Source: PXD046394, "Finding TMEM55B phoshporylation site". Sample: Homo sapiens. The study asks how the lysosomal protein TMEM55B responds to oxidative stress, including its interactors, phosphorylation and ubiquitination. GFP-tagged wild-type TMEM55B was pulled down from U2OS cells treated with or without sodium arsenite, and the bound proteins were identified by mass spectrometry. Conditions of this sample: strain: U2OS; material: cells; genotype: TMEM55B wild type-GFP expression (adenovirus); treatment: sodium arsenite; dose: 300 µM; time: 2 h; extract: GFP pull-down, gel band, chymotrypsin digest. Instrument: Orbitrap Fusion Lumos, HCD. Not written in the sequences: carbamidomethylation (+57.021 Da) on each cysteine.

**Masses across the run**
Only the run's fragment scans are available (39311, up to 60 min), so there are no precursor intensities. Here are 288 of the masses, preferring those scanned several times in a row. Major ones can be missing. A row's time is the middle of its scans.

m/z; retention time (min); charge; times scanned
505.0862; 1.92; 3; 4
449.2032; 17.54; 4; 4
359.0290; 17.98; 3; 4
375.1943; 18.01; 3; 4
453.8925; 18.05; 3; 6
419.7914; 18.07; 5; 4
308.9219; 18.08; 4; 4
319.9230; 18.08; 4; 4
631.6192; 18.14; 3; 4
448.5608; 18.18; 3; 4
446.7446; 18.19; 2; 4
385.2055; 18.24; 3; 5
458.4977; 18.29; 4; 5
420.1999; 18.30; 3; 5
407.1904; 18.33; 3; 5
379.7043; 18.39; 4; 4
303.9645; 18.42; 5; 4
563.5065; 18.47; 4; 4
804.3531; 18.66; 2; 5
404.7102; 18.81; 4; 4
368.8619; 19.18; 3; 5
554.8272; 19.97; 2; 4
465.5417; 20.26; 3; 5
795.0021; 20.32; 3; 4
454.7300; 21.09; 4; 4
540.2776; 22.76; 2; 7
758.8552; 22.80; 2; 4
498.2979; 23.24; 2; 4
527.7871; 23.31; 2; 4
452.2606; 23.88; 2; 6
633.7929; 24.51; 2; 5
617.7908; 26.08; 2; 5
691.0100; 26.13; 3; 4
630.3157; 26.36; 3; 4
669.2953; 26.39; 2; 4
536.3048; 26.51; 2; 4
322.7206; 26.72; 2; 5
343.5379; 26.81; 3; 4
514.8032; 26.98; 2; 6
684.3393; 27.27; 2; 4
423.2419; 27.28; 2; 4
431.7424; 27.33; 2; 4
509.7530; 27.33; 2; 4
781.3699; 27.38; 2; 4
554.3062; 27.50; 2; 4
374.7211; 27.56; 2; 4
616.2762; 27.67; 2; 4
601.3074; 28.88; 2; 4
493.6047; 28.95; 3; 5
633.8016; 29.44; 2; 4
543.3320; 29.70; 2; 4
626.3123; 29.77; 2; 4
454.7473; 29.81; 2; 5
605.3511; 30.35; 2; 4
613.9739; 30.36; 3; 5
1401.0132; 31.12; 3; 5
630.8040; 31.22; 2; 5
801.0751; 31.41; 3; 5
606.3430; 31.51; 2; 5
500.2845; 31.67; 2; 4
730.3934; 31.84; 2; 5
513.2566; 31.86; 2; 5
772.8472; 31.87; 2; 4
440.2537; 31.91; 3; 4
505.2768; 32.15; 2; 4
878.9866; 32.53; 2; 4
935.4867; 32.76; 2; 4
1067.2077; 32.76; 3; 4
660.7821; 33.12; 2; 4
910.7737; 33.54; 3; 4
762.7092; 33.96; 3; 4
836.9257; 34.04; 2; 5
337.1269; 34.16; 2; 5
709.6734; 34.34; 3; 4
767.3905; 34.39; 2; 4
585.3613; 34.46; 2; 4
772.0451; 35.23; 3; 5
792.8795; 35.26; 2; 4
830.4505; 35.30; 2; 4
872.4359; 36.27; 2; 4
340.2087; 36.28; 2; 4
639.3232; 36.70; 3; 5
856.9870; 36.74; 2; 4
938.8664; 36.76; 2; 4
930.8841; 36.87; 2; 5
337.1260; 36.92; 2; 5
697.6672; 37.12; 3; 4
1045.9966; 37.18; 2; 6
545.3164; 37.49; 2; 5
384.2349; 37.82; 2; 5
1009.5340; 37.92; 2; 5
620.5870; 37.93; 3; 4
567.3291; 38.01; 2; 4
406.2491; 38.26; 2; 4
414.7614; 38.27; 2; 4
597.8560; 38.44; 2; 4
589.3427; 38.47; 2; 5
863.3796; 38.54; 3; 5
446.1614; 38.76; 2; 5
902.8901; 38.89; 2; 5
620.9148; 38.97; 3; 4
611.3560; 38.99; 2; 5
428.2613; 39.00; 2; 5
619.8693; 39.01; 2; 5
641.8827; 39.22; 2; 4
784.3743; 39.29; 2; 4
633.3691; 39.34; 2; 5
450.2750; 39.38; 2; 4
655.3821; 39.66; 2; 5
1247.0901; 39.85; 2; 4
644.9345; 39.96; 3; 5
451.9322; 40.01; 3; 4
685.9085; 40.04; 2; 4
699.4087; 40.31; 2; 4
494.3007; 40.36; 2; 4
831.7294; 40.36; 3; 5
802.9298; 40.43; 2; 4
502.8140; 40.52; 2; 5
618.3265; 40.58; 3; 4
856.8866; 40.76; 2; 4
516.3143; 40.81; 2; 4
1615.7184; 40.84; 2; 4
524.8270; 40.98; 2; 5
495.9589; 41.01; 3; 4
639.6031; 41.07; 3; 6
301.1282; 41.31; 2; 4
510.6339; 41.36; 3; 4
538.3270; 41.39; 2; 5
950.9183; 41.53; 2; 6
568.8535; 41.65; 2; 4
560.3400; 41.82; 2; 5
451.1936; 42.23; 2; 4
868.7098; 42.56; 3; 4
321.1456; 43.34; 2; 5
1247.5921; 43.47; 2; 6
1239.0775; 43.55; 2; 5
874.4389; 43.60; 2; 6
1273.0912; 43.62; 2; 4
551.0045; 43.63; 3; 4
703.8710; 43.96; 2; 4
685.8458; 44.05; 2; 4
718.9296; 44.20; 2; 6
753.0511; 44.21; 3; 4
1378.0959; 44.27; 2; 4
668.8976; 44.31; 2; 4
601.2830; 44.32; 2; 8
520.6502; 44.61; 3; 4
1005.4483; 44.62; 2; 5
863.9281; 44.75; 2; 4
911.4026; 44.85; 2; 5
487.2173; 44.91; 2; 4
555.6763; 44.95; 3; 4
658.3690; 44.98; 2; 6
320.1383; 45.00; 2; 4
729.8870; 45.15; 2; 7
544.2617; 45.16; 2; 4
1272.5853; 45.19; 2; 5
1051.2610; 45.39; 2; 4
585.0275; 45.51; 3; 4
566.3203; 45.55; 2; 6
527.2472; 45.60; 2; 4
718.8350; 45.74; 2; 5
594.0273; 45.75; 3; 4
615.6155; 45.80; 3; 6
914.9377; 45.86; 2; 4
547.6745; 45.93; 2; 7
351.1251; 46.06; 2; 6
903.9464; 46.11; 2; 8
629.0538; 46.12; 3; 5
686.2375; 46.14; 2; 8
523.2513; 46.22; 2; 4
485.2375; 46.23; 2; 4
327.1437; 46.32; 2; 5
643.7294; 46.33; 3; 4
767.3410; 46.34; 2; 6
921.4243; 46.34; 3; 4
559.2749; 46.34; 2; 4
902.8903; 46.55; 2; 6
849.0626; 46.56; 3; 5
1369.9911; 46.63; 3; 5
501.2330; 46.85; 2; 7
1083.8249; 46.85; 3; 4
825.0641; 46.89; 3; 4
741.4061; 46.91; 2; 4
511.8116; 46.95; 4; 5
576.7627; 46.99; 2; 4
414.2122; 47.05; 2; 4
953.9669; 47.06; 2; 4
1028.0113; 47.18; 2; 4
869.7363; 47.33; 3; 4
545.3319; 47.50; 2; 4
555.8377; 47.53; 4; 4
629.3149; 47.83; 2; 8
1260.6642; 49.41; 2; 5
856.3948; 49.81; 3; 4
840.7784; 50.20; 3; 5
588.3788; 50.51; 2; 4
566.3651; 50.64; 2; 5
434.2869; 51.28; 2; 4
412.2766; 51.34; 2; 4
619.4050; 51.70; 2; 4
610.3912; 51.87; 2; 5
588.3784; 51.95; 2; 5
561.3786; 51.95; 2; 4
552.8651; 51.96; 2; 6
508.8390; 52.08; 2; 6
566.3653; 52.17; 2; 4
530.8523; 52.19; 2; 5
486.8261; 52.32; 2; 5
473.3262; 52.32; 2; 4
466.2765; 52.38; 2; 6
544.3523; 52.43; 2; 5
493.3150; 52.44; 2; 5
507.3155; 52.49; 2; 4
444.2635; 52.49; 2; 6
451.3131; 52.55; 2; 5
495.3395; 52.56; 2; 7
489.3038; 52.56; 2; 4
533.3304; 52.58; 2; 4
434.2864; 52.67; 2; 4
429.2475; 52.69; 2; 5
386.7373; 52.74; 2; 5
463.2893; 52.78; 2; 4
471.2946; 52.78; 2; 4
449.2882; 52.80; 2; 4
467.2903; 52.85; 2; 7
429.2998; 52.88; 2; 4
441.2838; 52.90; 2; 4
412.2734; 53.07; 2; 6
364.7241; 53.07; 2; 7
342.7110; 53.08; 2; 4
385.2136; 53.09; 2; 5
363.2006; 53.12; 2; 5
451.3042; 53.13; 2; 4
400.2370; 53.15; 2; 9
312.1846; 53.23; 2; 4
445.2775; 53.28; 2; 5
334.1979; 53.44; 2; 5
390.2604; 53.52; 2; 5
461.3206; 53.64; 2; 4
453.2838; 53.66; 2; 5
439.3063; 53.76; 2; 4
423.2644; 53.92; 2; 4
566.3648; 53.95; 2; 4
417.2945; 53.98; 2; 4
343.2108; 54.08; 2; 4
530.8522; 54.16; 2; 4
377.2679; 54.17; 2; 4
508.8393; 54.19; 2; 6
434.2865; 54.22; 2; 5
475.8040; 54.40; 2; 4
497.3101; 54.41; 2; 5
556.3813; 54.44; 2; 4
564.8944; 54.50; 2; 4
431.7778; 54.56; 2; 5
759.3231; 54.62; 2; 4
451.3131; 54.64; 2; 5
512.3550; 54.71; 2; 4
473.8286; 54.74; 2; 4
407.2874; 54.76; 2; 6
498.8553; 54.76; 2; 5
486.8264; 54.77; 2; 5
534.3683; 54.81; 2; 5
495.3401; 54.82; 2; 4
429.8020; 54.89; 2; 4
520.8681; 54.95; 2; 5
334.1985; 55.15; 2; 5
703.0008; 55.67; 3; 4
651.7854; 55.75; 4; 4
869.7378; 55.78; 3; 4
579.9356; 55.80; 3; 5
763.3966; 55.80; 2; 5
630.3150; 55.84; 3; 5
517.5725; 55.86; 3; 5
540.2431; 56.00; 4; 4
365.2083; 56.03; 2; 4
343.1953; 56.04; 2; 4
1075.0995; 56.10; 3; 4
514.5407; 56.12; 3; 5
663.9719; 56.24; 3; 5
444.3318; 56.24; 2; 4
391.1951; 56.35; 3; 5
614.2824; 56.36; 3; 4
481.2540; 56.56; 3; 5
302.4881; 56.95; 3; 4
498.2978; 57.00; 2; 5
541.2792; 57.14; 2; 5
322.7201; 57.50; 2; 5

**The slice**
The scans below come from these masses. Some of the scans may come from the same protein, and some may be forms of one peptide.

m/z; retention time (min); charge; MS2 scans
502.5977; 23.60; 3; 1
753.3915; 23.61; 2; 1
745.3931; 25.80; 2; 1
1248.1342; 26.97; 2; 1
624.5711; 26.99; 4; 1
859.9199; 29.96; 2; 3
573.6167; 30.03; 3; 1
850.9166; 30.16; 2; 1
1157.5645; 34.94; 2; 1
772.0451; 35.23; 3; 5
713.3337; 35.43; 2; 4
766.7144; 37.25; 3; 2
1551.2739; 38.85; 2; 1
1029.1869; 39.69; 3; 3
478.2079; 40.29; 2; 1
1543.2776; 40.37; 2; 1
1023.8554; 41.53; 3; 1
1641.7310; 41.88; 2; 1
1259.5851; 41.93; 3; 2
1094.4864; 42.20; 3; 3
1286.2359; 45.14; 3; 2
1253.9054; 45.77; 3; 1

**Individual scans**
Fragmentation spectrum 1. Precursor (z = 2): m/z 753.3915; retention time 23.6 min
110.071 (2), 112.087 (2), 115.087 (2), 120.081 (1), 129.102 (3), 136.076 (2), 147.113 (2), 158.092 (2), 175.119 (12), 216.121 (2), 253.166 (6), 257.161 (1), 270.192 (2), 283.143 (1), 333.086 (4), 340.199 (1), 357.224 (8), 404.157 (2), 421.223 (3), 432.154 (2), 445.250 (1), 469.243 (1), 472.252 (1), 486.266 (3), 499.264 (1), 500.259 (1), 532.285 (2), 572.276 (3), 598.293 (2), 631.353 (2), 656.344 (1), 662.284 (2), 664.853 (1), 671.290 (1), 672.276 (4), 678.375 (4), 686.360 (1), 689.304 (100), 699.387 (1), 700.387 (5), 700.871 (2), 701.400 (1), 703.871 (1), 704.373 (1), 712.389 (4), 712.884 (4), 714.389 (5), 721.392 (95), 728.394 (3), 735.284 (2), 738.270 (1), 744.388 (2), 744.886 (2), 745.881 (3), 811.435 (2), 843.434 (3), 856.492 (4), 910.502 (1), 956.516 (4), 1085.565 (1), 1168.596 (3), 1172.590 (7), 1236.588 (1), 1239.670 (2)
Annotation: {"175.119": "y1 +R", "445.250": "y4 +GNV", "532.285": "y5 +S", "631.353": "y6 +V", "1236.588": "y11", "270.192": "b2 +LR", "357.224": "b3 +S", "486.266": "b4 +E", "728.394": "b6 +LE", "158.092": "y1-17", "257.161": "y2-17", "714.389": "y7-64", "843.434": "y8-64", "956.516": "y9-64", "1085.565": "y10-64", "1172.590": "y11-64", "253.166": "b2-17", "340.199": "b3-17", "469.243": "b4-17", "811.435": "b7-64", "910.502": "b8-64", "1168.596": "b11-64", "721.392": "precursor-64^2", "744.388": "precursor-18^2", "112.087": "immonium R-17", "744.886": "precursor-18^2 M+1"}
Candidate peptides:
1) LRSELEM[Oxidation]VSGNVR: 90%
Protein: Target of Myb1 membrane trafficking protein (TOM1, O60784)

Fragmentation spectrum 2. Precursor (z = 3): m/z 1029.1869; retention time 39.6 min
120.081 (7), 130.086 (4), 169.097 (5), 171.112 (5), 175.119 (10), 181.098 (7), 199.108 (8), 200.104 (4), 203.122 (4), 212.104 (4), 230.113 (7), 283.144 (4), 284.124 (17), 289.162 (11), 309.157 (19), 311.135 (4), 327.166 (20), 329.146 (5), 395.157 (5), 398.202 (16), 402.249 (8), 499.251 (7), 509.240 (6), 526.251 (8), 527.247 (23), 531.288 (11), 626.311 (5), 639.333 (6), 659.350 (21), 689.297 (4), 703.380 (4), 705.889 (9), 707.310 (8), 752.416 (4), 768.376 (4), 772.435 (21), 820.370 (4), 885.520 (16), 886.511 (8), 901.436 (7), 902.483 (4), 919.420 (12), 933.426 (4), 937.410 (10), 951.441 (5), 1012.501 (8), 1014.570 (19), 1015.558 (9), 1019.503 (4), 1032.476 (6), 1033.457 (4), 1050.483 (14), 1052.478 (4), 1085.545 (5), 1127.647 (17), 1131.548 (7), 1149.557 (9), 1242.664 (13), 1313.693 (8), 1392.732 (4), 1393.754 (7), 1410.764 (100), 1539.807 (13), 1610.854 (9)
Annotation: {"175.119": "y1 +R", "289.162": "y2 +N", "402.249": "y3 +L", "531.288": "y4 +E", "659.350": "y5 +Q", "772.435": "y6 +L", "885.520": "y7 +L", "1014.570": "y8 +E", "1127.647": "y9 +L", "1242.664": "y10 +D", "1313.693": "y11 +A", "1410.764": "y12 +P", "705.889": "y12^2", "1539.807": "y13 +E", "1610.854": "y14 +A", "707.310": "b6", "937.410": "b8 +TE", "1050.483": "b9 +L", "1149.557": "b10 +V", "1392.732": "y12-18", "1393.754": "y12-17", "689.297": "b6-18", "1032.476": "b9-18", "1131.548": "b10-18", "203.122": "a2", "169.097": "PA internal", "171.112": "PT-28 internal", "181.098": "PT-18 internal", "199.108": "PT internal", "200.104": "QA internal", "212.104": "TQ-18 internal", "230.113": "TQ internal", "284.124": "PAD internal", "309.157": "PTQ-18 internal", "311.135": "QAE-18 internal", "327.166": "PTQ internal", "329.146": "QAE internal", "398.202": "PTQA internal", "526.251": "PADLE internal", "527.247": "PTQAE internal", "639.333": "PADLEL internal"}
Candidate peptides:
1) VMSEM[Oxidation]LTELVPTQAEPADLELLQELNR: 50%
2) VM[Oxidation]SEMLTELVPTQAEPADLELLQELNR: 45%
Protein: Target of Myb1 membrane trafficking protein (TOM1, O60784)

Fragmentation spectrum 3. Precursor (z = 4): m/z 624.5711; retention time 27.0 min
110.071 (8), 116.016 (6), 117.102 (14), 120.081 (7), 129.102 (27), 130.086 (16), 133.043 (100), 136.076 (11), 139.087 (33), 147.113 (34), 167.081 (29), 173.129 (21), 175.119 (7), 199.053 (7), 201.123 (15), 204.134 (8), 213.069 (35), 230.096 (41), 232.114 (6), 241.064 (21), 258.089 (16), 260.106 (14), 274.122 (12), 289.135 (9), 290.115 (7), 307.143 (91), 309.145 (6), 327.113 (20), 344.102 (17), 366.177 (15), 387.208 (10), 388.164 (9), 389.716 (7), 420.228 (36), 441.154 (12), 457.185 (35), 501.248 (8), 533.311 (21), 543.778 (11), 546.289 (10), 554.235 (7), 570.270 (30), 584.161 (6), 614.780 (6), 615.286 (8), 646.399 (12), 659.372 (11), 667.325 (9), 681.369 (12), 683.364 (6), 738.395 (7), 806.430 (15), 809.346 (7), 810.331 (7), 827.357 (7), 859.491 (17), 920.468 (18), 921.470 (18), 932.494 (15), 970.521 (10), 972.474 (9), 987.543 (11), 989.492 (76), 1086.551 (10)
Annotation: {"175.119": "y1 +R", "681.369": "y7", "389.716": "y8^2 +P", "932.494": "y10 +PG", "1086.551": "y12 +GP", "543.778": "y12^2", "738.395": "b7", "921.470": "b9-17"}
Candidate peptides:
1) AADRLPNLSSPSAEGPPGPPSGPAPR: 60%
Protein: Target of Myb1 membrane trafficking protein (TOM1, O60784), if the peptide is right

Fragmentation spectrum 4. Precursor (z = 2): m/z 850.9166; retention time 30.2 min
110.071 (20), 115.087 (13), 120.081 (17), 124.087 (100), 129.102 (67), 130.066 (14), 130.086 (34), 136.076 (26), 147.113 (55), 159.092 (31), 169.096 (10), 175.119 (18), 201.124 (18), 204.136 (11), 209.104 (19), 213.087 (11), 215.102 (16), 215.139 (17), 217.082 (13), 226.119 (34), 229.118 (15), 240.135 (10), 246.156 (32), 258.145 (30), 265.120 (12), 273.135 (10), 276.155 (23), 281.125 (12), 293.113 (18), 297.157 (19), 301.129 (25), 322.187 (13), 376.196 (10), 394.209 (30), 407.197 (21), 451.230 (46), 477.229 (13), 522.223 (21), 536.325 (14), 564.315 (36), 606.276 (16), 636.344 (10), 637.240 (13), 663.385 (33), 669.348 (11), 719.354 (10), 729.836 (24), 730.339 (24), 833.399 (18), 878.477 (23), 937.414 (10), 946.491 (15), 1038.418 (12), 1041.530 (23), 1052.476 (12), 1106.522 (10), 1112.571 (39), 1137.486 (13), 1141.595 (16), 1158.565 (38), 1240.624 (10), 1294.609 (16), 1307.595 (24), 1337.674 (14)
Annotation: {"175.119": "y1 +R", "246.156": "y2 +A", "1041.530": "y11", "1112.571": "y12 +A", "1240.624": "y13 +Q", "1337.674": "y14 +P", "669.348": "y14^2", "293.113": "b2 +YE", "265.120": "a2", "136.076": "immonium Y"}
Candidate peptides:
1) YEAPQATD[Dehydrated]GLAGALDAR: 15%
2) YEAPQATDGLAGALD[Dehydrated]AR: 15%
3) YEAPQAT[Dehydrated]DGLAGALDAR: 10%
Protein: Target of Myb1 membrane trafficking protein (TOM1, O60784), if the peptide is right

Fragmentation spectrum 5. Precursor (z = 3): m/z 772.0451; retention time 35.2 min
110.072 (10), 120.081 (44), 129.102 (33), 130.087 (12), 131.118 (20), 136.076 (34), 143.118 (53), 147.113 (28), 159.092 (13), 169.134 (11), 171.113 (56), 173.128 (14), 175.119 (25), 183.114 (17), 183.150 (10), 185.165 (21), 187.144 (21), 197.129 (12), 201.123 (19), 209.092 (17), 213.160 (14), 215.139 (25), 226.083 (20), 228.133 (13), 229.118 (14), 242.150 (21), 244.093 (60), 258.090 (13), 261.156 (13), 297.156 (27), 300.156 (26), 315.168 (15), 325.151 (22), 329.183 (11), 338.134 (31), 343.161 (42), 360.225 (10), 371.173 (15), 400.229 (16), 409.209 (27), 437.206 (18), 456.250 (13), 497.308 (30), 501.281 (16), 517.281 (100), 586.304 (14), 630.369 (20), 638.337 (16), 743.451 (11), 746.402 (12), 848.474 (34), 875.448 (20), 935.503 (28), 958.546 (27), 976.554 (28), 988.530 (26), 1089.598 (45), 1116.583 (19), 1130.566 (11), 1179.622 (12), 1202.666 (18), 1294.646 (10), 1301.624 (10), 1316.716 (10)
Annotation: {"175.119": "y1 +R", "400.229": "y3 +PQ", "501.281": "y4 +T", "638.337": "y5 +H", "848.474": "y7 +PI", "935.503": "y8 +S", "1179.622": "y10 +ML", "1294.646": "y11 +D", "171.113": "b2 +GL", "300.156": "b3 +E", "143.118": "a2", "110.072": "immonium H", "120.081": "immonium F"}
Candidate peptides:
1) GLEFPM[Oxidation]TDLDMLSPIHTPQR: 95%
Protein: Target of Myb1 membrane trafficking protein (TOM1, O60784)
Probable second peptide in the scan: ENVIMSQILPCIK [z=2] - y1 147.113, b2 244.093, b3 343.161, y4 517.281, y5 630.369, y6 743.451, y10 1202.666

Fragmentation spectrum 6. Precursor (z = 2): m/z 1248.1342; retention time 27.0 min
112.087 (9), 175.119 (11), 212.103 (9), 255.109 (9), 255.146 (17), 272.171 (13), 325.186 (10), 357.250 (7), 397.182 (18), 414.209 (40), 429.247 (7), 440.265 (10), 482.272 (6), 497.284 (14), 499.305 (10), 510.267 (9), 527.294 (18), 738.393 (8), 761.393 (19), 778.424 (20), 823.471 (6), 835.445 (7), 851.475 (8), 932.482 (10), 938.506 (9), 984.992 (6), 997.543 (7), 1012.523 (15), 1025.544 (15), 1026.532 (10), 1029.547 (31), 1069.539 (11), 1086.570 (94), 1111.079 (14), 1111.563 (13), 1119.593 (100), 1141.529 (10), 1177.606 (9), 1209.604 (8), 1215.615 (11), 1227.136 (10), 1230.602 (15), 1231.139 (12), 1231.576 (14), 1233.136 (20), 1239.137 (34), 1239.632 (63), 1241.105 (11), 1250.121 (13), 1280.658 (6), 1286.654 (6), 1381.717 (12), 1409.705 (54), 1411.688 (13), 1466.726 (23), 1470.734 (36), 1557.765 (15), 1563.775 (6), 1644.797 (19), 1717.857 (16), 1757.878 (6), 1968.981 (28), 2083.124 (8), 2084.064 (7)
Annotation: {"175.119": "y1 +R", "272.171": "y2 +P", "440.265": "y4 +PA", "497.284": "y5 +G", "778.424": "y8 +PPS", "835.445": "y9 +G", "1029.547": "y11 +PP", "1086.570": "y12 +G", "1215.615": "y13 +E", "1286.654": "y14 +A", "1470.734": "y16 +PS", "1557.765": "y17 +S", "1644.797": "y18 +S", "1757.878": "y19 +L", "1968.981": "y21 +PN", "984.992": "y21^2", "1119.593": "y23^2 +RL", "414.209": "b4", "527.294": "b5 +L", "738.393": "b7 +PN", "851.475": "b8 +L", "938.506": "b9 +S", "1025.544": "b10 +S", "1280.658": "b13 +PSA", "1409.705": "b14 +E", "1466.726": "b15 +G", "1563.775": "b16 +P", "1717.857": "b18 +PG", "255.146": "y2-17", "761.393": "y8-17", "1012.523": "y11-17", "1069.539": "y12-17", "1111.079": "y23-17^2", "397.182": "b4-17", "510.267": "b5-17", "997.543": "a10", "1381.717": "a14", "1239.137": "precursor-18^2", "1239.632": "precursor-17^2", "212.103": "PN internal", "325.186": "LPN internal", "482.272": "DRLP internal", "112.087": "immonium R-17"}
Candidate peptides:
1) AADRLPNLSSPSAEGPPGPPSGPAPR: 99%
Protein: Target of Myb1 membrane trafficking protein (TOM1, O60784)

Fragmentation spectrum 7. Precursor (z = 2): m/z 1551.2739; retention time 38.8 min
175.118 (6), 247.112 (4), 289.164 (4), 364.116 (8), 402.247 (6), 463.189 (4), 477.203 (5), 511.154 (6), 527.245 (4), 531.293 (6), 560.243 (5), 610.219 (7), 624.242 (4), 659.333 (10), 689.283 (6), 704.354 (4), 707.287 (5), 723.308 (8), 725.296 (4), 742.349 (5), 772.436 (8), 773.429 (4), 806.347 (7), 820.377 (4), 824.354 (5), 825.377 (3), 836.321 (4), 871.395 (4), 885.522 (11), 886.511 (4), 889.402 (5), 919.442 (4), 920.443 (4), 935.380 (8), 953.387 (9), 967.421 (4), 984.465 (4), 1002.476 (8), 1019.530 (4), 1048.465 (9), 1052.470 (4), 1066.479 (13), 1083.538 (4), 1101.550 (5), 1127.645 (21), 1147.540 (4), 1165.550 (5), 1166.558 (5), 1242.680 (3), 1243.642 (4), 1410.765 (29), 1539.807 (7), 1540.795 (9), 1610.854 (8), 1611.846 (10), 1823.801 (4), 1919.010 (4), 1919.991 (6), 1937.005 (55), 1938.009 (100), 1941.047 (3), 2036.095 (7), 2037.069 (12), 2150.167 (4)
Annotation: {"175.118": "y1 +R", "289.164": "y2 +N", "402.247": "y3 +L", "531.293": "y4 +E", "772.436": "y6 +LQ", "885.522": "y7 +L", "1127.645": "y9 +LE", "1242.680": "y10 +D", "1410.765": "y12 +PA", "1539.807": "y13 +E", "1610.854": "y14 +A", "1937.005": "y17 +PTQ", "2036.095": "y18 +V", "247.112": "b2 +VM[Oxidation]", "463.189": "b4 +SE", "610.219": "b5 +M[Oxidation]", "723.308": "b6 +L", "824.354": "b7 +T", "953.387": "b8 +E", "1066.479": "b9 +L", "1165.550": "b10 +V", "1919.010": "y17-18", "1919.991": "y17-17", "806.347": "b7-18", "889.402": "b8-64", "935.380": "b8-18", "1048.465": "b9-18", "1101.550": "b10-64", "1147.540": "b10-18", "364.116": "M[Oxidation]SE internal", "477.203": "SEM[Oxidation]L internal", "511.154": "M[Oxidation]SEM[Oxidation] internal", "527.245": "PTQAE internal", "1166.558": "b10 M+1", "1611.846": "y14 M+1", "1938.009": "y17 M+1"}
Candidate peptides:
1) VM[Oxidation]SEM[Oxidation]LTELVPTQAEPADLELLQELNR: 99%
Protein: Target of Myb1 membrane trafficking protein (TOM1, O60784)

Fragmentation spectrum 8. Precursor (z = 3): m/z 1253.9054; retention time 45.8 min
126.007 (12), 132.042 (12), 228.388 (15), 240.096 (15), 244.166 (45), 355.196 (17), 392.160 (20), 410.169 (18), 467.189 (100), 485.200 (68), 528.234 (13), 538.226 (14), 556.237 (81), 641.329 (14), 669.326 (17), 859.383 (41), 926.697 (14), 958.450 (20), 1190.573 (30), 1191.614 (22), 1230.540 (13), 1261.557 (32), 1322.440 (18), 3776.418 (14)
Annotation: {"244.166": "y2 +PK", "859.383": "y8", "958.450": "y9 +V", "1261.557": "y12 +STD", "240.096": "b2 +[Gln->pyro-Glu]-QQ", "485.200": "b5 +STG", "556.237": "b6 +A", "669.326": "b7 +I", "355.196": "y3-18", "528.234": "y10-18^2", "410.169": "b4-18", "467.189": "b5-18", "538.226": "b6-18", "641.329": "a7"}
Candidate peptides:
1) [Gln->pyro-Glu]-QQSTGAIPVTQACLM[Oxidation]EDIEQWLSTDVGNDAEEPK: 60%
Protein: Target of Myb1 membrane trafficking protein (TOM1, O60784), if the peptide is right

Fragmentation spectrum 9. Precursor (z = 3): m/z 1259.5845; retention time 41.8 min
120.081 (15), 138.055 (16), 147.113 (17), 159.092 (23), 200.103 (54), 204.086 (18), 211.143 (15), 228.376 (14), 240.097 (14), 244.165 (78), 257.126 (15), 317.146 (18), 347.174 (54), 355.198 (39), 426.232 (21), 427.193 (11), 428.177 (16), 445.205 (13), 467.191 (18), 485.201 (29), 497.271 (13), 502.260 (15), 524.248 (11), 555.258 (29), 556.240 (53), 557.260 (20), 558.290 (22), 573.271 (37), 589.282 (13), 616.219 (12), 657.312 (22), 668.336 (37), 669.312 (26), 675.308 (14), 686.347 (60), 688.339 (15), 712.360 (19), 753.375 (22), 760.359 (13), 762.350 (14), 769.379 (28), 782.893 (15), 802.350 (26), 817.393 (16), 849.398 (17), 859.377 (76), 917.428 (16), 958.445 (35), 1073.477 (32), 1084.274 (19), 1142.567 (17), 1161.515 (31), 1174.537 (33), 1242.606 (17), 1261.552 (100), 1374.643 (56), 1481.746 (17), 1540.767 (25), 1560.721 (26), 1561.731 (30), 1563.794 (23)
Annotation: {"147.113": "y1 +K", "244.165": "y2 +P", "502.260": "y4 +EE", "802.350": "y7 +NDA", "859.377": "y8 +G", "958.445": "y9 +V", "1073.477": "y10 +D", "1174.537": "y11 +T", "1261.552": "y12 +S", "1374.643": "y13 +L", "1560.721": "y14 +W", "1161.515": "y20^2", "257.126": "b2 +QQ", "445.205": "b4 +ST", "573.271": "b6 +GA", "686.347": "b7 +I", "355.198": "y3-18", "240.097": "b2-17", "427.193": "b4-18", "428.177": "b4-17", "485.201": "b5-17", "555.258": "b6-18", "556.240": "b6-17", "668.336": "b7-18", "669.312": "b7-17", "200.103": "QA internal", "211.143": "IP internal", "317.146": "QST internal", "497.271": "PVTQA internal", "159.092": "immonium W", "1561.731": "y14 M+1"}
Candidate peptides:
1) QQSTGAIPVTQACLM[Oxidation]EDIEQWLSTDVGNDAEEPK: 90%
Protein: Target of Myb1 membrane trafficking protein (TOM1, O60784)

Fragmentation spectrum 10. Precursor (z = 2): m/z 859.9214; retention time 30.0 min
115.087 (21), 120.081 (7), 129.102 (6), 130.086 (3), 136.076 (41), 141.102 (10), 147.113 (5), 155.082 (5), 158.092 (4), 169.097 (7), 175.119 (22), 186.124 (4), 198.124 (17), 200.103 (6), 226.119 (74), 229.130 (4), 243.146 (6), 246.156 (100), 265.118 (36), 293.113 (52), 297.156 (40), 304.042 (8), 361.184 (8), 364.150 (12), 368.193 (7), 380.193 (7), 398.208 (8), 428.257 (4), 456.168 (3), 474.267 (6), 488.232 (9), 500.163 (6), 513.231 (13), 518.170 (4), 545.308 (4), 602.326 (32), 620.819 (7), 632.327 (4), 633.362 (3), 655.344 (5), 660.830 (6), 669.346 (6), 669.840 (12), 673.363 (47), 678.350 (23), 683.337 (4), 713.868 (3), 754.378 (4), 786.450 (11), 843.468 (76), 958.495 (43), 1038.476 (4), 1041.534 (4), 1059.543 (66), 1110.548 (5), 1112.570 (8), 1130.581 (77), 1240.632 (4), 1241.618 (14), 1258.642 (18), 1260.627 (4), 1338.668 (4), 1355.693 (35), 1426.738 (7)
Annotation: {"175.119": "y1 +R", "246.156": "y2 +A", "361.184": "y3 +D", "474.267": "y4 +L", "545.308": "y5 +A", "602.326": "y6 +G", "673.363": "y7 +A", "786.450": "y8 +L", "843.468": "y9 +G", "958.495": "y10 +D", "1059.543": "y11 +T", "1130.581": "y12 +A", "1258.642": "y13 +Q", "1355.693": "y14 +P", "678.350": "y14^2", "1426.738": "y15 +A", "713.868": "y15^2", "293.113": "b2 +YE", "364.150": "b3 +A", "158.092": "y1-17", "229.130": "y2-17", "1041.534": "y11-18", "1112.570": "y12-18", "1240.632": "y13-18", "1241.618": "y13-17", "620.819": "y13-18^2", "1338.668": "y14-17", "669.346": "y14-18^2", "669.840": "y14-17^2", "265.118": "a2", "141.102": "AP-28 internal", "169.097": "AP internal", "198.124": "PQ-28 internal", "200.103": "QA internal", "226.119": "PQ internal", "297.156": "APQ internal", "368.193": "APQA internal", "513.231": "PQATD internal", "136.076": "immonium Y"}
Candidate peptides:
1) YEAPQATDGLAGALDAR: 99%
Protein: Target of Myb1 membrane trafficking protein (TOM1, O60784)

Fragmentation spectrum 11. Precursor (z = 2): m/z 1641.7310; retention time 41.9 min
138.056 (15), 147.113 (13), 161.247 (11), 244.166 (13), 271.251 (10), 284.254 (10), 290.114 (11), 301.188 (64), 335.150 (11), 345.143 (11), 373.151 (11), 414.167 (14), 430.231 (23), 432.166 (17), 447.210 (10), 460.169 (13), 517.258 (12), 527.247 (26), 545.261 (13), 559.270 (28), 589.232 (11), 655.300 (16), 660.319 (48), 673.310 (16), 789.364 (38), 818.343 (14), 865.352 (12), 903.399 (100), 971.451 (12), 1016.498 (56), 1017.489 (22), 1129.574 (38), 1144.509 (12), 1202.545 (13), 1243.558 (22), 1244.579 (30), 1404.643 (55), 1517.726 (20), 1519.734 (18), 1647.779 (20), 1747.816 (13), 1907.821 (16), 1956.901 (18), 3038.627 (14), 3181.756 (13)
Annotation: {"147.113": "y1 +K", "244.166": "y2 +P", "301.188": "y3 +G", "430.231": "y4 +E", "559.270": "y5 +E", "660.319": "y6 +T", "789.364": "y7 +E", "903.399": "y8 +N", "1016.498": "y9 +I", "1129.574": "y10 +I", "1244.579": "y11 +D", "1404.643": "y12 +C", "1517.726": "y13 +I", "1907.821": "y16 +NM[Oxidation]E", "345.143": "b4", "432.166": "b5 +S", "545.261": "b6 +L", "673.310": "b7 +Q", "414.167": "b5-18", "527.247": "b6-18", "655.300": "b7-18", "373.151": "DWA internal", "460.169": "QSED internal"}
Candidate peptides:
1) ATDGSLQSEDWALNM[Oxidation]EICDIINETEEGPK as its M+1 isotope: 99%
Protein: Target of Myb1 membrane trafficking protein (TOM1, O60784)

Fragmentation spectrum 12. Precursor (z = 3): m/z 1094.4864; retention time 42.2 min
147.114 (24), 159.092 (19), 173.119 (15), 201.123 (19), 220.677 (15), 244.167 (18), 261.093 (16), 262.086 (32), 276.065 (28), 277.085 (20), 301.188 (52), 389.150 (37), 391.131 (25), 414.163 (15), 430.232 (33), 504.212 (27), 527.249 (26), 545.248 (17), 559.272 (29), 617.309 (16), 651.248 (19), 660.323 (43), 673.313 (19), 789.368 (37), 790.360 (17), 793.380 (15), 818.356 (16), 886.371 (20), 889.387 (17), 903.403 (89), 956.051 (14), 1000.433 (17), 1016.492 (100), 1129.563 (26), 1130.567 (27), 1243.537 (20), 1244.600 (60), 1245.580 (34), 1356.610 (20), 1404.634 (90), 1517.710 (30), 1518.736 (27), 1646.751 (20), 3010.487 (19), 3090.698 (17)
Annotation: {"147.114": "y1 +K", "244.167": "y2 +P", "301.188": "y3 +G", "430.232": "y4 +E", "559.272": "y5 +E", "660.323": "y6 +T", "789.368": "y7 +E", "903.403": "y8 +N", "1016.492": "y9 +I", "1129.563": "y10 +I", "1244.600": "y11 +D", "1404.634": "y12 +C", "1517.710": "y13 +I", "1646.751": "y14 +E", "545.248": "b6", "673.313": "b7 +Q", "889.387": "b9 +SE", "886.371": "y8-17", "414.163": "b5-18", "527.249": "b6-18", "1243.537": "b12-18", "1356.610": "b13-18", "201.123": "SL internal", "262.086": "NM[Oxidation] internal", "276.065": "CD internal", "277.085": "M[Oxidation]E internal", "389.150": "ICD internal", "391.131": "NM[Oxidation]E internal", "504.212": "LNM[Oxidation]E internal", "159.092": "immonium W", "1130.567": "y10 M+1"}
Candidate peptides:
1) ATDGSLQSEDWALNM[Oxidation]EICDIINETEEGPK: 99%
Protein: Target of Myb1 membrane trafficking protein (TOM1, O60784)

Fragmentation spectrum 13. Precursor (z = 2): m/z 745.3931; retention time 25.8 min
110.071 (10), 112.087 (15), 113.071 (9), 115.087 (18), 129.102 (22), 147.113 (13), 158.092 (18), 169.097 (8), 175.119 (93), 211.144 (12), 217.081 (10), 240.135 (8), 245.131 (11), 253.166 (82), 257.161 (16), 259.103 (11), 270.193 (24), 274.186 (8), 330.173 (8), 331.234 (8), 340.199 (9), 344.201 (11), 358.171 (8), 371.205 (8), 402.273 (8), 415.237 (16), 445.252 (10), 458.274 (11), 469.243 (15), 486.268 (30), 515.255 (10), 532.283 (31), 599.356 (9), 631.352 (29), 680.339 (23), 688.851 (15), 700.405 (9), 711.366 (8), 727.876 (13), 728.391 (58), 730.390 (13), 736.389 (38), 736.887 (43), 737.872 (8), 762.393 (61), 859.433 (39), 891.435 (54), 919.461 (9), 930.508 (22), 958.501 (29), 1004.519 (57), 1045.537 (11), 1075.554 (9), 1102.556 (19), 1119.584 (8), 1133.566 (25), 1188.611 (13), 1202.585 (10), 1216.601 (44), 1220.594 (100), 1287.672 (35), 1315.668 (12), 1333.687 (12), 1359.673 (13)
Relative to scan 1, the neutral mass is about 16.00 Da lighter. Recurring here: scan 1's b2, b4, b6, y1, y4, y5 and y6. Shifted by that mass: scan 1's y11 to 1220.594.
Annotation: {"175.119": "y1 +R", "274.186": "y2 +V", "445.252": "y4 +GN", "532.283": "y5 +S", "631.352": "y6 +V", "762.393": "y7 +M", "891.435": "y8 +E", "1004.519": "y9 +L", "1133.566": "y10 +E", "1220.594": "y11 +S", "688.851": "y12^2 +R", "270.193": "b2 +LR", "486.268": "b4 +SE", "599.356": "b5 +L", "728.391": "b6 +E", "859.433": "b7 +M", "958.501": "b8 +V", "1045.537": "b9 +S", "1102.556": "b10 +G", "1216.601": "b11 +N", "1315.668": "b12 +V", "158.092": "y1-17", "257.161": "y2-17", "371.205": "y3-17", "515.255": "y5-17", "1202.585": "y11-18", "1359.673": "y12-17", "680.339": "y12-17^2", "253.166": "b2-17", "340.199": "b3-17", "469.243": "b4-17", "711.366": "b6-17", "458.274": "a4", "930.508": "a8", "1188.611": "a11", "1287.672": "a12", "736.389": "precursor-18^2", "736.887": "precursor-17^2", "217.081": "SE internal", "259.103": "SGN internal", "358.171": "VSGN internal", "112.087": "immonium R-17"}
Candidate peptides:
1) LRSELEMVSGNVR: 99%
Protein: Target of Myb1 membrane trafficking protein (TOM1, O60784)

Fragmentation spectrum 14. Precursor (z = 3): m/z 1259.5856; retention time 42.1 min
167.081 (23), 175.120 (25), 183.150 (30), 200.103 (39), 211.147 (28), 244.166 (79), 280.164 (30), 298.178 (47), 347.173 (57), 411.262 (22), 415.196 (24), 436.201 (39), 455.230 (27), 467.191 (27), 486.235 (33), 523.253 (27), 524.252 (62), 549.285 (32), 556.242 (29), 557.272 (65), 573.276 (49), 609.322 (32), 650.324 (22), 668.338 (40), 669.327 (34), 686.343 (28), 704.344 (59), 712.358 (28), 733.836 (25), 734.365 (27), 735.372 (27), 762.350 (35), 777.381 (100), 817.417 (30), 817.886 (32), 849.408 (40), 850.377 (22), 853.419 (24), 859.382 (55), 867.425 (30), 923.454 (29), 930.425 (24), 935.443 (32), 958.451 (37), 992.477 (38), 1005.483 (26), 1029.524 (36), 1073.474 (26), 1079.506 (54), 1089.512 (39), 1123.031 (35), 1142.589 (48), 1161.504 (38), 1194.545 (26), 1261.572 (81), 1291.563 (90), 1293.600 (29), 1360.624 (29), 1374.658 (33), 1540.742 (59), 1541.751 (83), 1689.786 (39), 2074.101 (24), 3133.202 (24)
The same precursor as scan 9 and at about the same time. Recurring here: scan 9's b7, y2, y8, y9, y10, y12, y13 and y20^2.
Annotation: {"244.166": "y2 +PK", "859.382": "y8", "958.451": "y9 +V", "1073.474": "y10 +D", "1261.572": "y12 +ST", "1374.658": "y13 +L", "1161.504": "y20^2", "686.343": "b7", "556.242": "b6-17", "668.338": "b7-18", "669.327": "b7-17"}
Candidate peptides:
1) QQSTGAIPVTQACLM[Oxidation]EDIEQWLSTDVGNDAEEPK: 60%
Protein: Target of Myb1 membrane trafficking protein (TOM1, O60784), if the peptide is right

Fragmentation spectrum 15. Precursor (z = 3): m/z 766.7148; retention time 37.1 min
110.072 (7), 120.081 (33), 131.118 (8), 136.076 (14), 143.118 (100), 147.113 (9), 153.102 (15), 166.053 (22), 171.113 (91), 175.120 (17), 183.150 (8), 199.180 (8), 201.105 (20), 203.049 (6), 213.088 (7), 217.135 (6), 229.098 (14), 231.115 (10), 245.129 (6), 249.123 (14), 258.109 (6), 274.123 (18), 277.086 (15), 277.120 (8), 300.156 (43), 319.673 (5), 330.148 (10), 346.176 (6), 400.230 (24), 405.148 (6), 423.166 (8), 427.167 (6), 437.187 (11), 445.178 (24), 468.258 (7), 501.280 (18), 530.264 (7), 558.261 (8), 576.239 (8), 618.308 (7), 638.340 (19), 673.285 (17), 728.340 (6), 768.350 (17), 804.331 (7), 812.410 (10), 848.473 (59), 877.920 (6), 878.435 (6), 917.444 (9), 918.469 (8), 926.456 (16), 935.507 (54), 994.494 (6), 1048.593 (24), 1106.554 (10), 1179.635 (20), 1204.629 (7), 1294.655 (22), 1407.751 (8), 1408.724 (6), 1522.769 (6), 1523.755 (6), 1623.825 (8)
Against scan 5, this peptide measures about 15.99 Da lighter. Shared peaks include scan 5's y1, y3, y4, y5, y7, y8, y10 and y11.
Annotation: {"175.120": "y1 +R", "400.230": "y3 +PQ", "501.280": "y4 +T", "638.340": "y5 +H", "319.673": "y5^2", "848.473": "y7 +PI", "935.507": "y8 +S", "468.258": "y8^2", "1048.593": "y9 +L", "1179.635": "y10 +M", "1294.655": "y11 +D", "1407.751": "y12 +L", "1522.769": "y13 +D", "1623.825": "y14 +T", "812.410": "y14^2", "877.920": "y15^2 +M", "926.456": "y16^2 +P", "171.113": "b2 +GL", "300.156": "b3 +E", "918.469": "y8-17", "917.444": "y16-18^2", "153.102": "b2-18", "143.118": "a2", "217.135": "FP-28 internal", "245.129": "FP internal", "249.123": "EF-28 internal", "277.120": "EF internal", "330.148": "PMT internal", "445.178": "PMTD internal", "558.261": "PMTDL internal", "673.285": "PMTDLD internal", "110.072": "immonium H", "120.081": "immonium F"}
Candidate peptides:
1) GLEFPMTDLDMLSPIHTPQR: 99%
Protein: Target of Myb1 membrane trafficking protein (TOM1, O60784)

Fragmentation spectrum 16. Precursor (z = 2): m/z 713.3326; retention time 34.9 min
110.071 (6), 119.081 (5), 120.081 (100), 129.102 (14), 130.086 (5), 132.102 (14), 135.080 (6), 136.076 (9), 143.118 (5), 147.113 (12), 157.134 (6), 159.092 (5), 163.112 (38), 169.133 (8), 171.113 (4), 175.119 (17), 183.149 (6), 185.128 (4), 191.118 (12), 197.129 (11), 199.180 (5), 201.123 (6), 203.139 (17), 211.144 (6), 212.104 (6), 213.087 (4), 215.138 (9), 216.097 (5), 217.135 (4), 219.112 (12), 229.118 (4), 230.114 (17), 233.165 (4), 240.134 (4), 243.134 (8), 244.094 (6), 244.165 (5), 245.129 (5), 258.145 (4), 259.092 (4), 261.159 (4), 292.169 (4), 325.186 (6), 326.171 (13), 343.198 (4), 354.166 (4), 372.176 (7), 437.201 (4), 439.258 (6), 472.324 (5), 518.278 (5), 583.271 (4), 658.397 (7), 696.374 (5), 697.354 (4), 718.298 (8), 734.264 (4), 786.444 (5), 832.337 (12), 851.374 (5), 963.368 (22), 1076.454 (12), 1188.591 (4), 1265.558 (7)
Annotation: {"132.102": "y1 +L", "203.139": "y2 +A", "230.114": "b2 +TQ", "832.337": "b7", "963.368": "b8 +M", "1076.454": "b9 +L", "185.128": "y2-18", "212.104": "b2-18", "213.087": "b2-17", "120.081": "immonium F"}
Candidate peptides:
1) TQEKDDDMLFAL: 99%
Protein: Target of Myb1 membrane trafficking protein (TOM1, O60784)

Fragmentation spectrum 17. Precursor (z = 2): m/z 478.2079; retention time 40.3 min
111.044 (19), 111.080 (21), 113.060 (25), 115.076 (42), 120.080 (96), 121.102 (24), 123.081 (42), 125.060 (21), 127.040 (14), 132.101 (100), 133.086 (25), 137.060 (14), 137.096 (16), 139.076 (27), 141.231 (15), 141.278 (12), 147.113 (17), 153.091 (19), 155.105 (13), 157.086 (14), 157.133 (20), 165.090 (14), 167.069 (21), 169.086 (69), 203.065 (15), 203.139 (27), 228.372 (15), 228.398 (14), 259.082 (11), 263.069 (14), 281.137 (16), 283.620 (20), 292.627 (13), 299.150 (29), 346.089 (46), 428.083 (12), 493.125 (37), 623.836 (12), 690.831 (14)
Compared with scan 16, the neutral mass is about 470.25 Da lighter. Recurring here: that scan's y1 and y2. Moved by the same mass: scan 16's b8 to 493.125 (b4 here).
Annotation: {"132.101": "y1 +L", "203.139": "y2 +A", "346.089": "b3 +DDD", "493.125": "b4 +M[Oxidation]", "203.065": "a2", "120.080": "immonium F"}
Candidate peptides:
1) DDDM[Oxidation]LFAL: 98%
Protein: Target of Myb1 membrane trafficking protein (TOM1, O60784)

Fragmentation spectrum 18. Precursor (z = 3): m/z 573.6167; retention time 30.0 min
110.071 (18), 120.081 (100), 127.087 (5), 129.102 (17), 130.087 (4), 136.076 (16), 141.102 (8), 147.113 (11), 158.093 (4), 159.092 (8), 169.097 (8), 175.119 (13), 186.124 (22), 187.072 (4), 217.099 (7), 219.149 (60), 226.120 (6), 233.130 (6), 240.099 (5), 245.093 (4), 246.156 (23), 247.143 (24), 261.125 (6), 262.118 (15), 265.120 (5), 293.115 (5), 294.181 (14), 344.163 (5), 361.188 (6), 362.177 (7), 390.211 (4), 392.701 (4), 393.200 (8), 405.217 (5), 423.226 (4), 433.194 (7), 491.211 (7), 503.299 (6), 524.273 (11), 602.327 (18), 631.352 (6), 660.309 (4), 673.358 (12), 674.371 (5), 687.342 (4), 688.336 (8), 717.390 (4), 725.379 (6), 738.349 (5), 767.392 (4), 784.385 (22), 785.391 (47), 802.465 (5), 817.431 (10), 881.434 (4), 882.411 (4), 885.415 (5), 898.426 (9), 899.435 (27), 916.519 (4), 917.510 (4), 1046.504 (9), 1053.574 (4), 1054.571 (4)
The same neutral mass as scan 10, in a different charge state and at about the same time. The peaks in common include scan 10's b2, y1, y2, y3, y6 and y7.
Annotation: {"175.119": "y1 +R", "246.156": "y2 +A", "361.188": "y3 +D", "602.327": "y6 +GAL", "673.358": "y7 +A", "293.115": "b2 +YE", "660.309": "b6", "158.093": "y1-17", "344.163": "y3-17", "265.120": "a2", "136.076": "immonium Y"}
Candidate peptides:
1) YEAPQATDGLAGALDAR: 90%
Protein: Target of Myb1 membrane trafficking protein (TOM1, O60784)
Probable second peptide in the scan: VFNPYTEFK [z=2] - y1 147.113, b2 247.143, y2 294.181, y3 423.226, y4 524.273, y5 687.342, y6 784.385

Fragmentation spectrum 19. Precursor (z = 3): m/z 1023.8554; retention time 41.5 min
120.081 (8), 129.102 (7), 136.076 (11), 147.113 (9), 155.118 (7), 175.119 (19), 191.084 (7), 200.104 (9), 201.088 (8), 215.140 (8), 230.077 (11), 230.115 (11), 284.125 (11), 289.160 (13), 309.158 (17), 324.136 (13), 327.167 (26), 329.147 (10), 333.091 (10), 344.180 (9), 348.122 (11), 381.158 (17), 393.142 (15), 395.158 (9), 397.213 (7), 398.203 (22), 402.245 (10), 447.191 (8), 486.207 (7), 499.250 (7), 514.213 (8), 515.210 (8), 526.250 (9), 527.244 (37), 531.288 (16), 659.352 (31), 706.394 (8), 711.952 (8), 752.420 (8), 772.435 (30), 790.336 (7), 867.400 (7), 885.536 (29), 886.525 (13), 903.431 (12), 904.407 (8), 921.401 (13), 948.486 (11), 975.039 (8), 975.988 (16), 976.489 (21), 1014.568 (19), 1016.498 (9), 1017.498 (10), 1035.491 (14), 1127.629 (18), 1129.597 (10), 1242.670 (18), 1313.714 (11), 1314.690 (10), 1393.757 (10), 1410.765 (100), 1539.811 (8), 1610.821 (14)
Compared with scan 7, this peptide measures about 31.99 Da lighter. Recurring here: scan 7's y3, y4, y6, y9, y10, y12, y13 and y14. Moved by the same mass: scan 7's b8 to 921.401.
Annotation: {"175.119": "y1 +R", "289.160": "y2 +N", "402.245": "y3 +L", "531.288": "y4 +E", "659.352": "y5 +Q", "772.435": "y6 +L", "1014.568": "y8 +EL", "1127.629": "y9 +L", "1242.670": "y10 +D", "1313.714": "y11 +A", "1410.765": "y12 +P", "1539.811": "y13 +E", "1610.821": "y14 +A", "447.191": "b4", "921.401": "b8", "1393.757": "y12-17", "1016.498": "b9-18", "284.125": "PAD internal", "309.158": "PTQ-18 internal", "327.167": "PTQ internal", "329.147": "QAE internal", "344.180": "LTE internal", "348.122": "MSE internal", "398.203": "PTQA internal", "526.250": "PADLE internal", "527.244": "PTQAE internal", "1017.498": "b9-18 M+1"}
Candidate peptides:
1) VMSEMLTELVPTQAEPADLELLQELNR: 99%
Protein: Target of Myb1 membrane trafficking protein (TOM1, O60784)

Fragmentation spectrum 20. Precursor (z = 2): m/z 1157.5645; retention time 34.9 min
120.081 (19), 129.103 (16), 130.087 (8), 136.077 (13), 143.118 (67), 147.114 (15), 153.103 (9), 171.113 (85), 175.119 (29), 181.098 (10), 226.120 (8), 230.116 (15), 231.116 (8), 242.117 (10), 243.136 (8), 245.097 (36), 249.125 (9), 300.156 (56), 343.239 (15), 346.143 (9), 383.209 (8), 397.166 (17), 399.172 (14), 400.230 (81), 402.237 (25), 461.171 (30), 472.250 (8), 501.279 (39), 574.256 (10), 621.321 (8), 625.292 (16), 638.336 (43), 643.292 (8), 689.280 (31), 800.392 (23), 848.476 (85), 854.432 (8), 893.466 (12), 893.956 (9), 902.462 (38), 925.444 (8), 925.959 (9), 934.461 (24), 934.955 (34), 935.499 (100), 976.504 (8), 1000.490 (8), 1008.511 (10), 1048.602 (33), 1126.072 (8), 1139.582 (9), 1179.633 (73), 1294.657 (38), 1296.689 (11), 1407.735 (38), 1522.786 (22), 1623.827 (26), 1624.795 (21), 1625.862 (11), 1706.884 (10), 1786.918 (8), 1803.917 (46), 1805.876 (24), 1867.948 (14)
Same neutral mass as scan 5, in a different charge state and at about the same time. The peaks in common include that scan's y1, y3, y4, y5, y7, y8, y10 and y11.
Annotation: {"175.119": "y1 +R", "400.230": "y3 +PQ", "501.279": "y4 +T", "638.336": "y5 +H", "848.476": "y7 +PI", "935.499": "y8 +S", "1048.602": "y9 +L", "1179.633": "y10 +M", "1294.657": "y11 +D", "1407.735": "y12 +L", "1623.827": "y14 +TD", "934.461": "y16^2 +PM[Oxidation]", "171.113": "b2 +GL", "300.156": "b3 +E", "383.209": "y3-17", "1803.917": "y16-64", "902.462": "y16-64^2", "925.444": "y16-18^2", "153.103": "b2-18", "143.118": "a2", "226.120": "PQ internal", "243.136": "LE internal", "245.097": "PM[Oxidation] internal", "346.143": "PM[Oxidation]T internal", "461.171": "PM[Oxidation]TD internal", "574.256": "PM[Oxidation]TDL internal", "689.280": "PM[Oxidation]TDLD internal", "120.081": "immonium F", "934.955": "y16^2 M+1"}
Candidate peptides:
1) GLEFPM[Oxidation]TDLDMLSPIHTPQR: 99%
Protein: Target of Myb1 membrane trafficking protein (TOM1, O60784)

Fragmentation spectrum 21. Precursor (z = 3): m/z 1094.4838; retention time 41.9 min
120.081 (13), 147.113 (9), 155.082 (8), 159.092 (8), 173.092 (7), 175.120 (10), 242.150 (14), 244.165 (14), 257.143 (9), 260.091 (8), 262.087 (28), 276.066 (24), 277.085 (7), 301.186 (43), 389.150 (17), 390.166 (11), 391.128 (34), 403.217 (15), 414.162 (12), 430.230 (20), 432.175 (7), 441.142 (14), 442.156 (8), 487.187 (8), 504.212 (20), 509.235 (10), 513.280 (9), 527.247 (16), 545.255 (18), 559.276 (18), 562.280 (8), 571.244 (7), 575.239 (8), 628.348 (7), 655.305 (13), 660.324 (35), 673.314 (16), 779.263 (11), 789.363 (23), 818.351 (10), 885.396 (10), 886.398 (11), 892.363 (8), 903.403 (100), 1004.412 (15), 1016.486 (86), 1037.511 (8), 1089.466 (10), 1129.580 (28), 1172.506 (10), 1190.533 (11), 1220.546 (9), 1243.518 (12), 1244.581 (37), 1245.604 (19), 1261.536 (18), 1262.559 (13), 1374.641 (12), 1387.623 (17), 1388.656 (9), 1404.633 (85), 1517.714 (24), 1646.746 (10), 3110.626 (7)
Same precursor as scan 12 and at about the same time. Shared peaks include that scan's y7, y8, y9, y10, y11, y12, y13 and y14.
Annotation: {"147.113": "y1 +K", "244.165": "y2 +P", "301.186": "y3 +G", "430.230": "y4 +E", "559.276": "y5 +E", "660.324": "y6 +T", "789.363": "y7 +E", "903.403": "y8 +N", "1016.486": "y9 +I", "1129.580": "y10 +I", "1244.581": "y11 +D", "1404.633": "y12 +C", "1517.714": "y13 +I", "1646.746": "y14 +E", "173.092": "b2 +AT", "432.175": "b5 +DGS", "545.255": "b6 +L", "673.314": "b7 +Q", "1004.412": "b10 +SED", "1261.536": "b12 +WA", "885.396": "y8-18", "1387.623": "y12-17", "155.082": "b2-18", "414.162": "b5-18", "527.247": "b6-18", "655.305": "b7-18", "1243.518": "b12-18", "242.150": "LQ internal", "262.087": "NM[Oxidation] internal", "276.066": "CD internal", "277.085": "M[Oxidation]E internal", "389.150": "ICD internal", "390.166": "M[Oxidation]EI internal", "391.128": "NM[Oxidation]E internal", "504.212": "LNM[Oxidation]E internal", "159.092": "immonium W", "886.398": "y8-18 M+1"}
Candidate peptides:
1) ATDGSLQSEDWALNM[Oxidation]EICDIINETEEGPK: 99%
Protein: Target of Myb1 membrane trafficking protein (TOM1, O60784)

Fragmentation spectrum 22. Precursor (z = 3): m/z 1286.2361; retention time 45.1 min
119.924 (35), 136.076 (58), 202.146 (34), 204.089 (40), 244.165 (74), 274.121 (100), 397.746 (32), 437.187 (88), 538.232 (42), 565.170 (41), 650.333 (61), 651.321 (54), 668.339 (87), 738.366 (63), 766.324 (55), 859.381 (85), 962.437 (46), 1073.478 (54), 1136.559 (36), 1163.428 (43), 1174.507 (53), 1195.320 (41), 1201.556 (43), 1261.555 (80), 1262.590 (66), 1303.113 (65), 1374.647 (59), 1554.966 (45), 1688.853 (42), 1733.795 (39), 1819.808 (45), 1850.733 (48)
Against scan 9, the neutral mass is about 79.95 Da heavier. The peaks in common include scan 9's y2, y8, y10, y12 and y13.
Annotation: {"244.165": "y2 +PK", "859.381": "y8", "1073.478": "y10 +DV", "1174.507": "y11 +T", "1261.555": "y12 +S", "1374.647": "y13 +L", "766.324": "b7", "962.437": "b9 +PV", "1262.590": "b12 +TQA", "565.170": "b5-17", "668.339": "b7-98"}
Candidate peptides:
1) QQS[Phospho]TGAIPVTQACLM[Oxidation]EDIEQWLSTDVGNDAEEPK: 55%
2) QQST[Phospho]GAIPVTQACLM[Oxidation]EDIEQWLSTDVGNDAEEPK: 15%
Protein: Target of Myb1 membrane trafficking protein (TOM1, O60784), if the peptide is right

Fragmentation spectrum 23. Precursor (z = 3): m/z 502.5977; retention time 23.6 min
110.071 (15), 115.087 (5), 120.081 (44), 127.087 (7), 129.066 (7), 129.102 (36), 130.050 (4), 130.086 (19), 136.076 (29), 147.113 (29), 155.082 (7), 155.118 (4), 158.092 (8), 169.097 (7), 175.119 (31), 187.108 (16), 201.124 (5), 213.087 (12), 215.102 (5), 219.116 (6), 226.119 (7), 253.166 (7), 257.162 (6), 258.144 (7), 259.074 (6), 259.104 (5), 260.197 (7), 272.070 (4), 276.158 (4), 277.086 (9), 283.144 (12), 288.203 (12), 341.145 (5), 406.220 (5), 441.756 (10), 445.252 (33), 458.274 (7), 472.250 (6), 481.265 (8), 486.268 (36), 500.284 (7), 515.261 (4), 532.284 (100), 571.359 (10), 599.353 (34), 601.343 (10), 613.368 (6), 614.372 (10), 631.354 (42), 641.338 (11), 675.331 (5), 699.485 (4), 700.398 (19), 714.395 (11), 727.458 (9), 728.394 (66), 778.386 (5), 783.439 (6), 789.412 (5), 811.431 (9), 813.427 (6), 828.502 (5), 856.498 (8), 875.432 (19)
Same neutral mass as scan 1, at another charge and at about the same time. The peaks in common include scan 1's b4, b6, y1, y4, y5 and y6.
Annotation: {"175.119": "y1 +R", "445.252": "y4 +GNV", "532.284": "y5 +S", "631.354": "y6 +V", "778.386": "y7 +M[Oxidation]", "486.268": "b4", "599.353": "b5 +L", "728.394": "b6 +E", "875.432": "b7 +M[Oxidation]", "158.092": "y1-17", "257.162": "y2-17", "515.261": "y5-17", "714.395": "y7-64", "253.166": "b2-17", "127.087": "b2-17^2", "811.431": "b7-64", "458.274": "a4", "571.359": "a5", "700.398": "a6", "481.265": "precursor-64^3", "169.097": "VS-18 internal", "187.108": "VS internal", "259.074": "EM[Oxidation]-18 internal", "259.104": "SGN internal", "277.086": "EM[Oxidation] internal"}
Candidate peptides:
1) LRSELEM[Oxidation]VSGNVR: 99%
Protein: Target of Myb1 membrane trafficking protein (TOM1, O60784)

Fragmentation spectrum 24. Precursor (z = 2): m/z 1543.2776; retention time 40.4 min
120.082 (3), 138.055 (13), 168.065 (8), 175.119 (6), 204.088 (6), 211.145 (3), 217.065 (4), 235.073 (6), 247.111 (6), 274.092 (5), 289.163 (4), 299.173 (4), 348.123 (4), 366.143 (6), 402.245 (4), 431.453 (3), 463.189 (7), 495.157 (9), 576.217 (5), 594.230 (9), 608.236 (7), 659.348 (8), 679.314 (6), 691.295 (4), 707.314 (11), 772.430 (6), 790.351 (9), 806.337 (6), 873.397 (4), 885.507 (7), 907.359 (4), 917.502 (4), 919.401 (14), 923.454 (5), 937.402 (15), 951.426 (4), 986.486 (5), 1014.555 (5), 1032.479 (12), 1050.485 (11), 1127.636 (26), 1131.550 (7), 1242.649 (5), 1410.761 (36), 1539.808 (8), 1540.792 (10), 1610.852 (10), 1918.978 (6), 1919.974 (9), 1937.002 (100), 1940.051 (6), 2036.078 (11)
Against scan 7, this peptide measures about 15.99 Da lighter. Recurring here: that scan's y6, y7, y9, y12, y13, y14, y17 and y18. Shifted by that mass: that scan's b5 to 594.230, b6 to 707.314, b8 to 937.402, b9 to 1050.485.
Annotation: {"175.119": "y1 +R", "289.163": "y2 +N", "402.245": "y3 +L", "659.348": "y5 +QE", "772.430": "y6 +L", "885.507": "y7 +L", "1014.555": "y8 +E", "1127.636": "y9 +L", "1242.649": "y10 +D", "1410.761": "y12 +PA", "1539.808": "y13 +E", "1610.852": "y14 +A", "1937.002": "y17 +PTQ", "2036.078": "y18 +V", "247.111": "b2 +VM[Oxidation]", "463.189": "b4 +SE", "594.230": "b5 +M", "707.314": "b6 +L", "937.402": "b8 +TE", "1050.485": "b9 +L", "1918.978": "y17-18", "1919.974": "y17-17", "576.217": "b5-18", "790.351": "b7-18", "919.401": "b8-18", "986.486": "b9-64", "1032.479": "b9-18", "1131.550": "b10-18", "679.314": "a6", "217.065": "M[Oxidation]S-18 internal", "235.073": "M[Oxidation]S internal", "348.123": "SEM internal", "495.157": "M[Oxidation]SEM internal"}
Candidate peptides:
1) VM[Oxidation]SEMLTELVPTQAEPADLELLQELNR: 98%
Protein: Target of Myb1 membrane trafficking protein (TOM1, O60784)

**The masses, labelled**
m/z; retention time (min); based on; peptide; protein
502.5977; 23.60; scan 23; LRSELEM[Oxidation]VSGNVR; TOM1
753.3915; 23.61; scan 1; LRSELEM[Oxidation]VSGNVR; TOM1
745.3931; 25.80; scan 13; LRSELEMVSGNVR; TOM1
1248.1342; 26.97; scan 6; AADRLPNLSSPSAEGPPGPPSGPAPR; TOM1
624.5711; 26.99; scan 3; AADRLPNLSSPSAEGPPGPPSGPAPR (uncertain); TOM1, if the peptide is right
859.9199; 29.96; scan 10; YEAPQATDGLAGALDAR; TOM1
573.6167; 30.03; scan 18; YEAPQATDGLAGALDAR; TOM1
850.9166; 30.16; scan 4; YEAPQATD[Dehydrated]GLAGALDAR (only a guess); TOM1, if the peptide is right
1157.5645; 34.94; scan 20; GLEFPM[Oxidation]TDLDMLSPIHTPQR; TOM1
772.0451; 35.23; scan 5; GLEFPM[Oxidation]TDLDMLSPIHTPQR; TOM1
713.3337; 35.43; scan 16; TQEKDDDMLFAL; TOM1
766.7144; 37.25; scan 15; GLEFPMTDLDMLSPIHTPQR; TOM1
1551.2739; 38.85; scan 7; VM[Oxidation]SEM[Oxidation]LTELVPTQAEPADLELLQELNR; TOM1
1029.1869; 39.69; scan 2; VMSEM[Oxidation]LTELVPTQAEPADLELLQELNR (site uncertain); TOM1
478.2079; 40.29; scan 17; DDDM[Oxidation]LFAL; TOM1
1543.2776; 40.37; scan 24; VM[Oxidation]SEMLTELVPTQAEPADLELLQELNR; TOM1
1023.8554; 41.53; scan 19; VMSEMLTELVPTQAEPADLELLQELNR; TOM1
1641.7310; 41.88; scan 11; ATDGSLQSEDWALNM[Oxidation]EICDIINETEEGPK as its M+1 isotope; TOM1
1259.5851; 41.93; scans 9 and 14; QQSTGAIPVTQACLM[Oxidation]EDIEQWLSTDVGNDAEEPK; TOM1
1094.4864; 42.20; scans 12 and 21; ATDGSLQSEDWALNM[Oxidation]EICDIINETEEGPK; TOM1
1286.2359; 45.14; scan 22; QQS[Phospho]TGAIPVTQACLM[Oxidation]EDIEQWLSTDVGNDAEEPK (uncertain); TOM1, if the peptide is right
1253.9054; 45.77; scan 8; [Gln->pyro-Glu]-QQSTGAIPVTQACLM[Oxidation]EDIEQWLSTDVGNDAEEPK (uncertain); TOM1, if the peptide is right

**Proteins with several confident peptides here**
- Scans 1, 2, 5, 6, 7, 9, 10, 11, 12, 13, 15, 16, 17, 18, 19, 20, 21, 23 and 24: 9 peptides of Target of Myb1 membrane trafficking protein (TOM1, O60784). These scans cover residues 20-48, 148-167, 220-259, 386-436, 453-478 and 481-492 of its 492 residues. Scans 3, 4, 8, 14 and 22 may belong here too.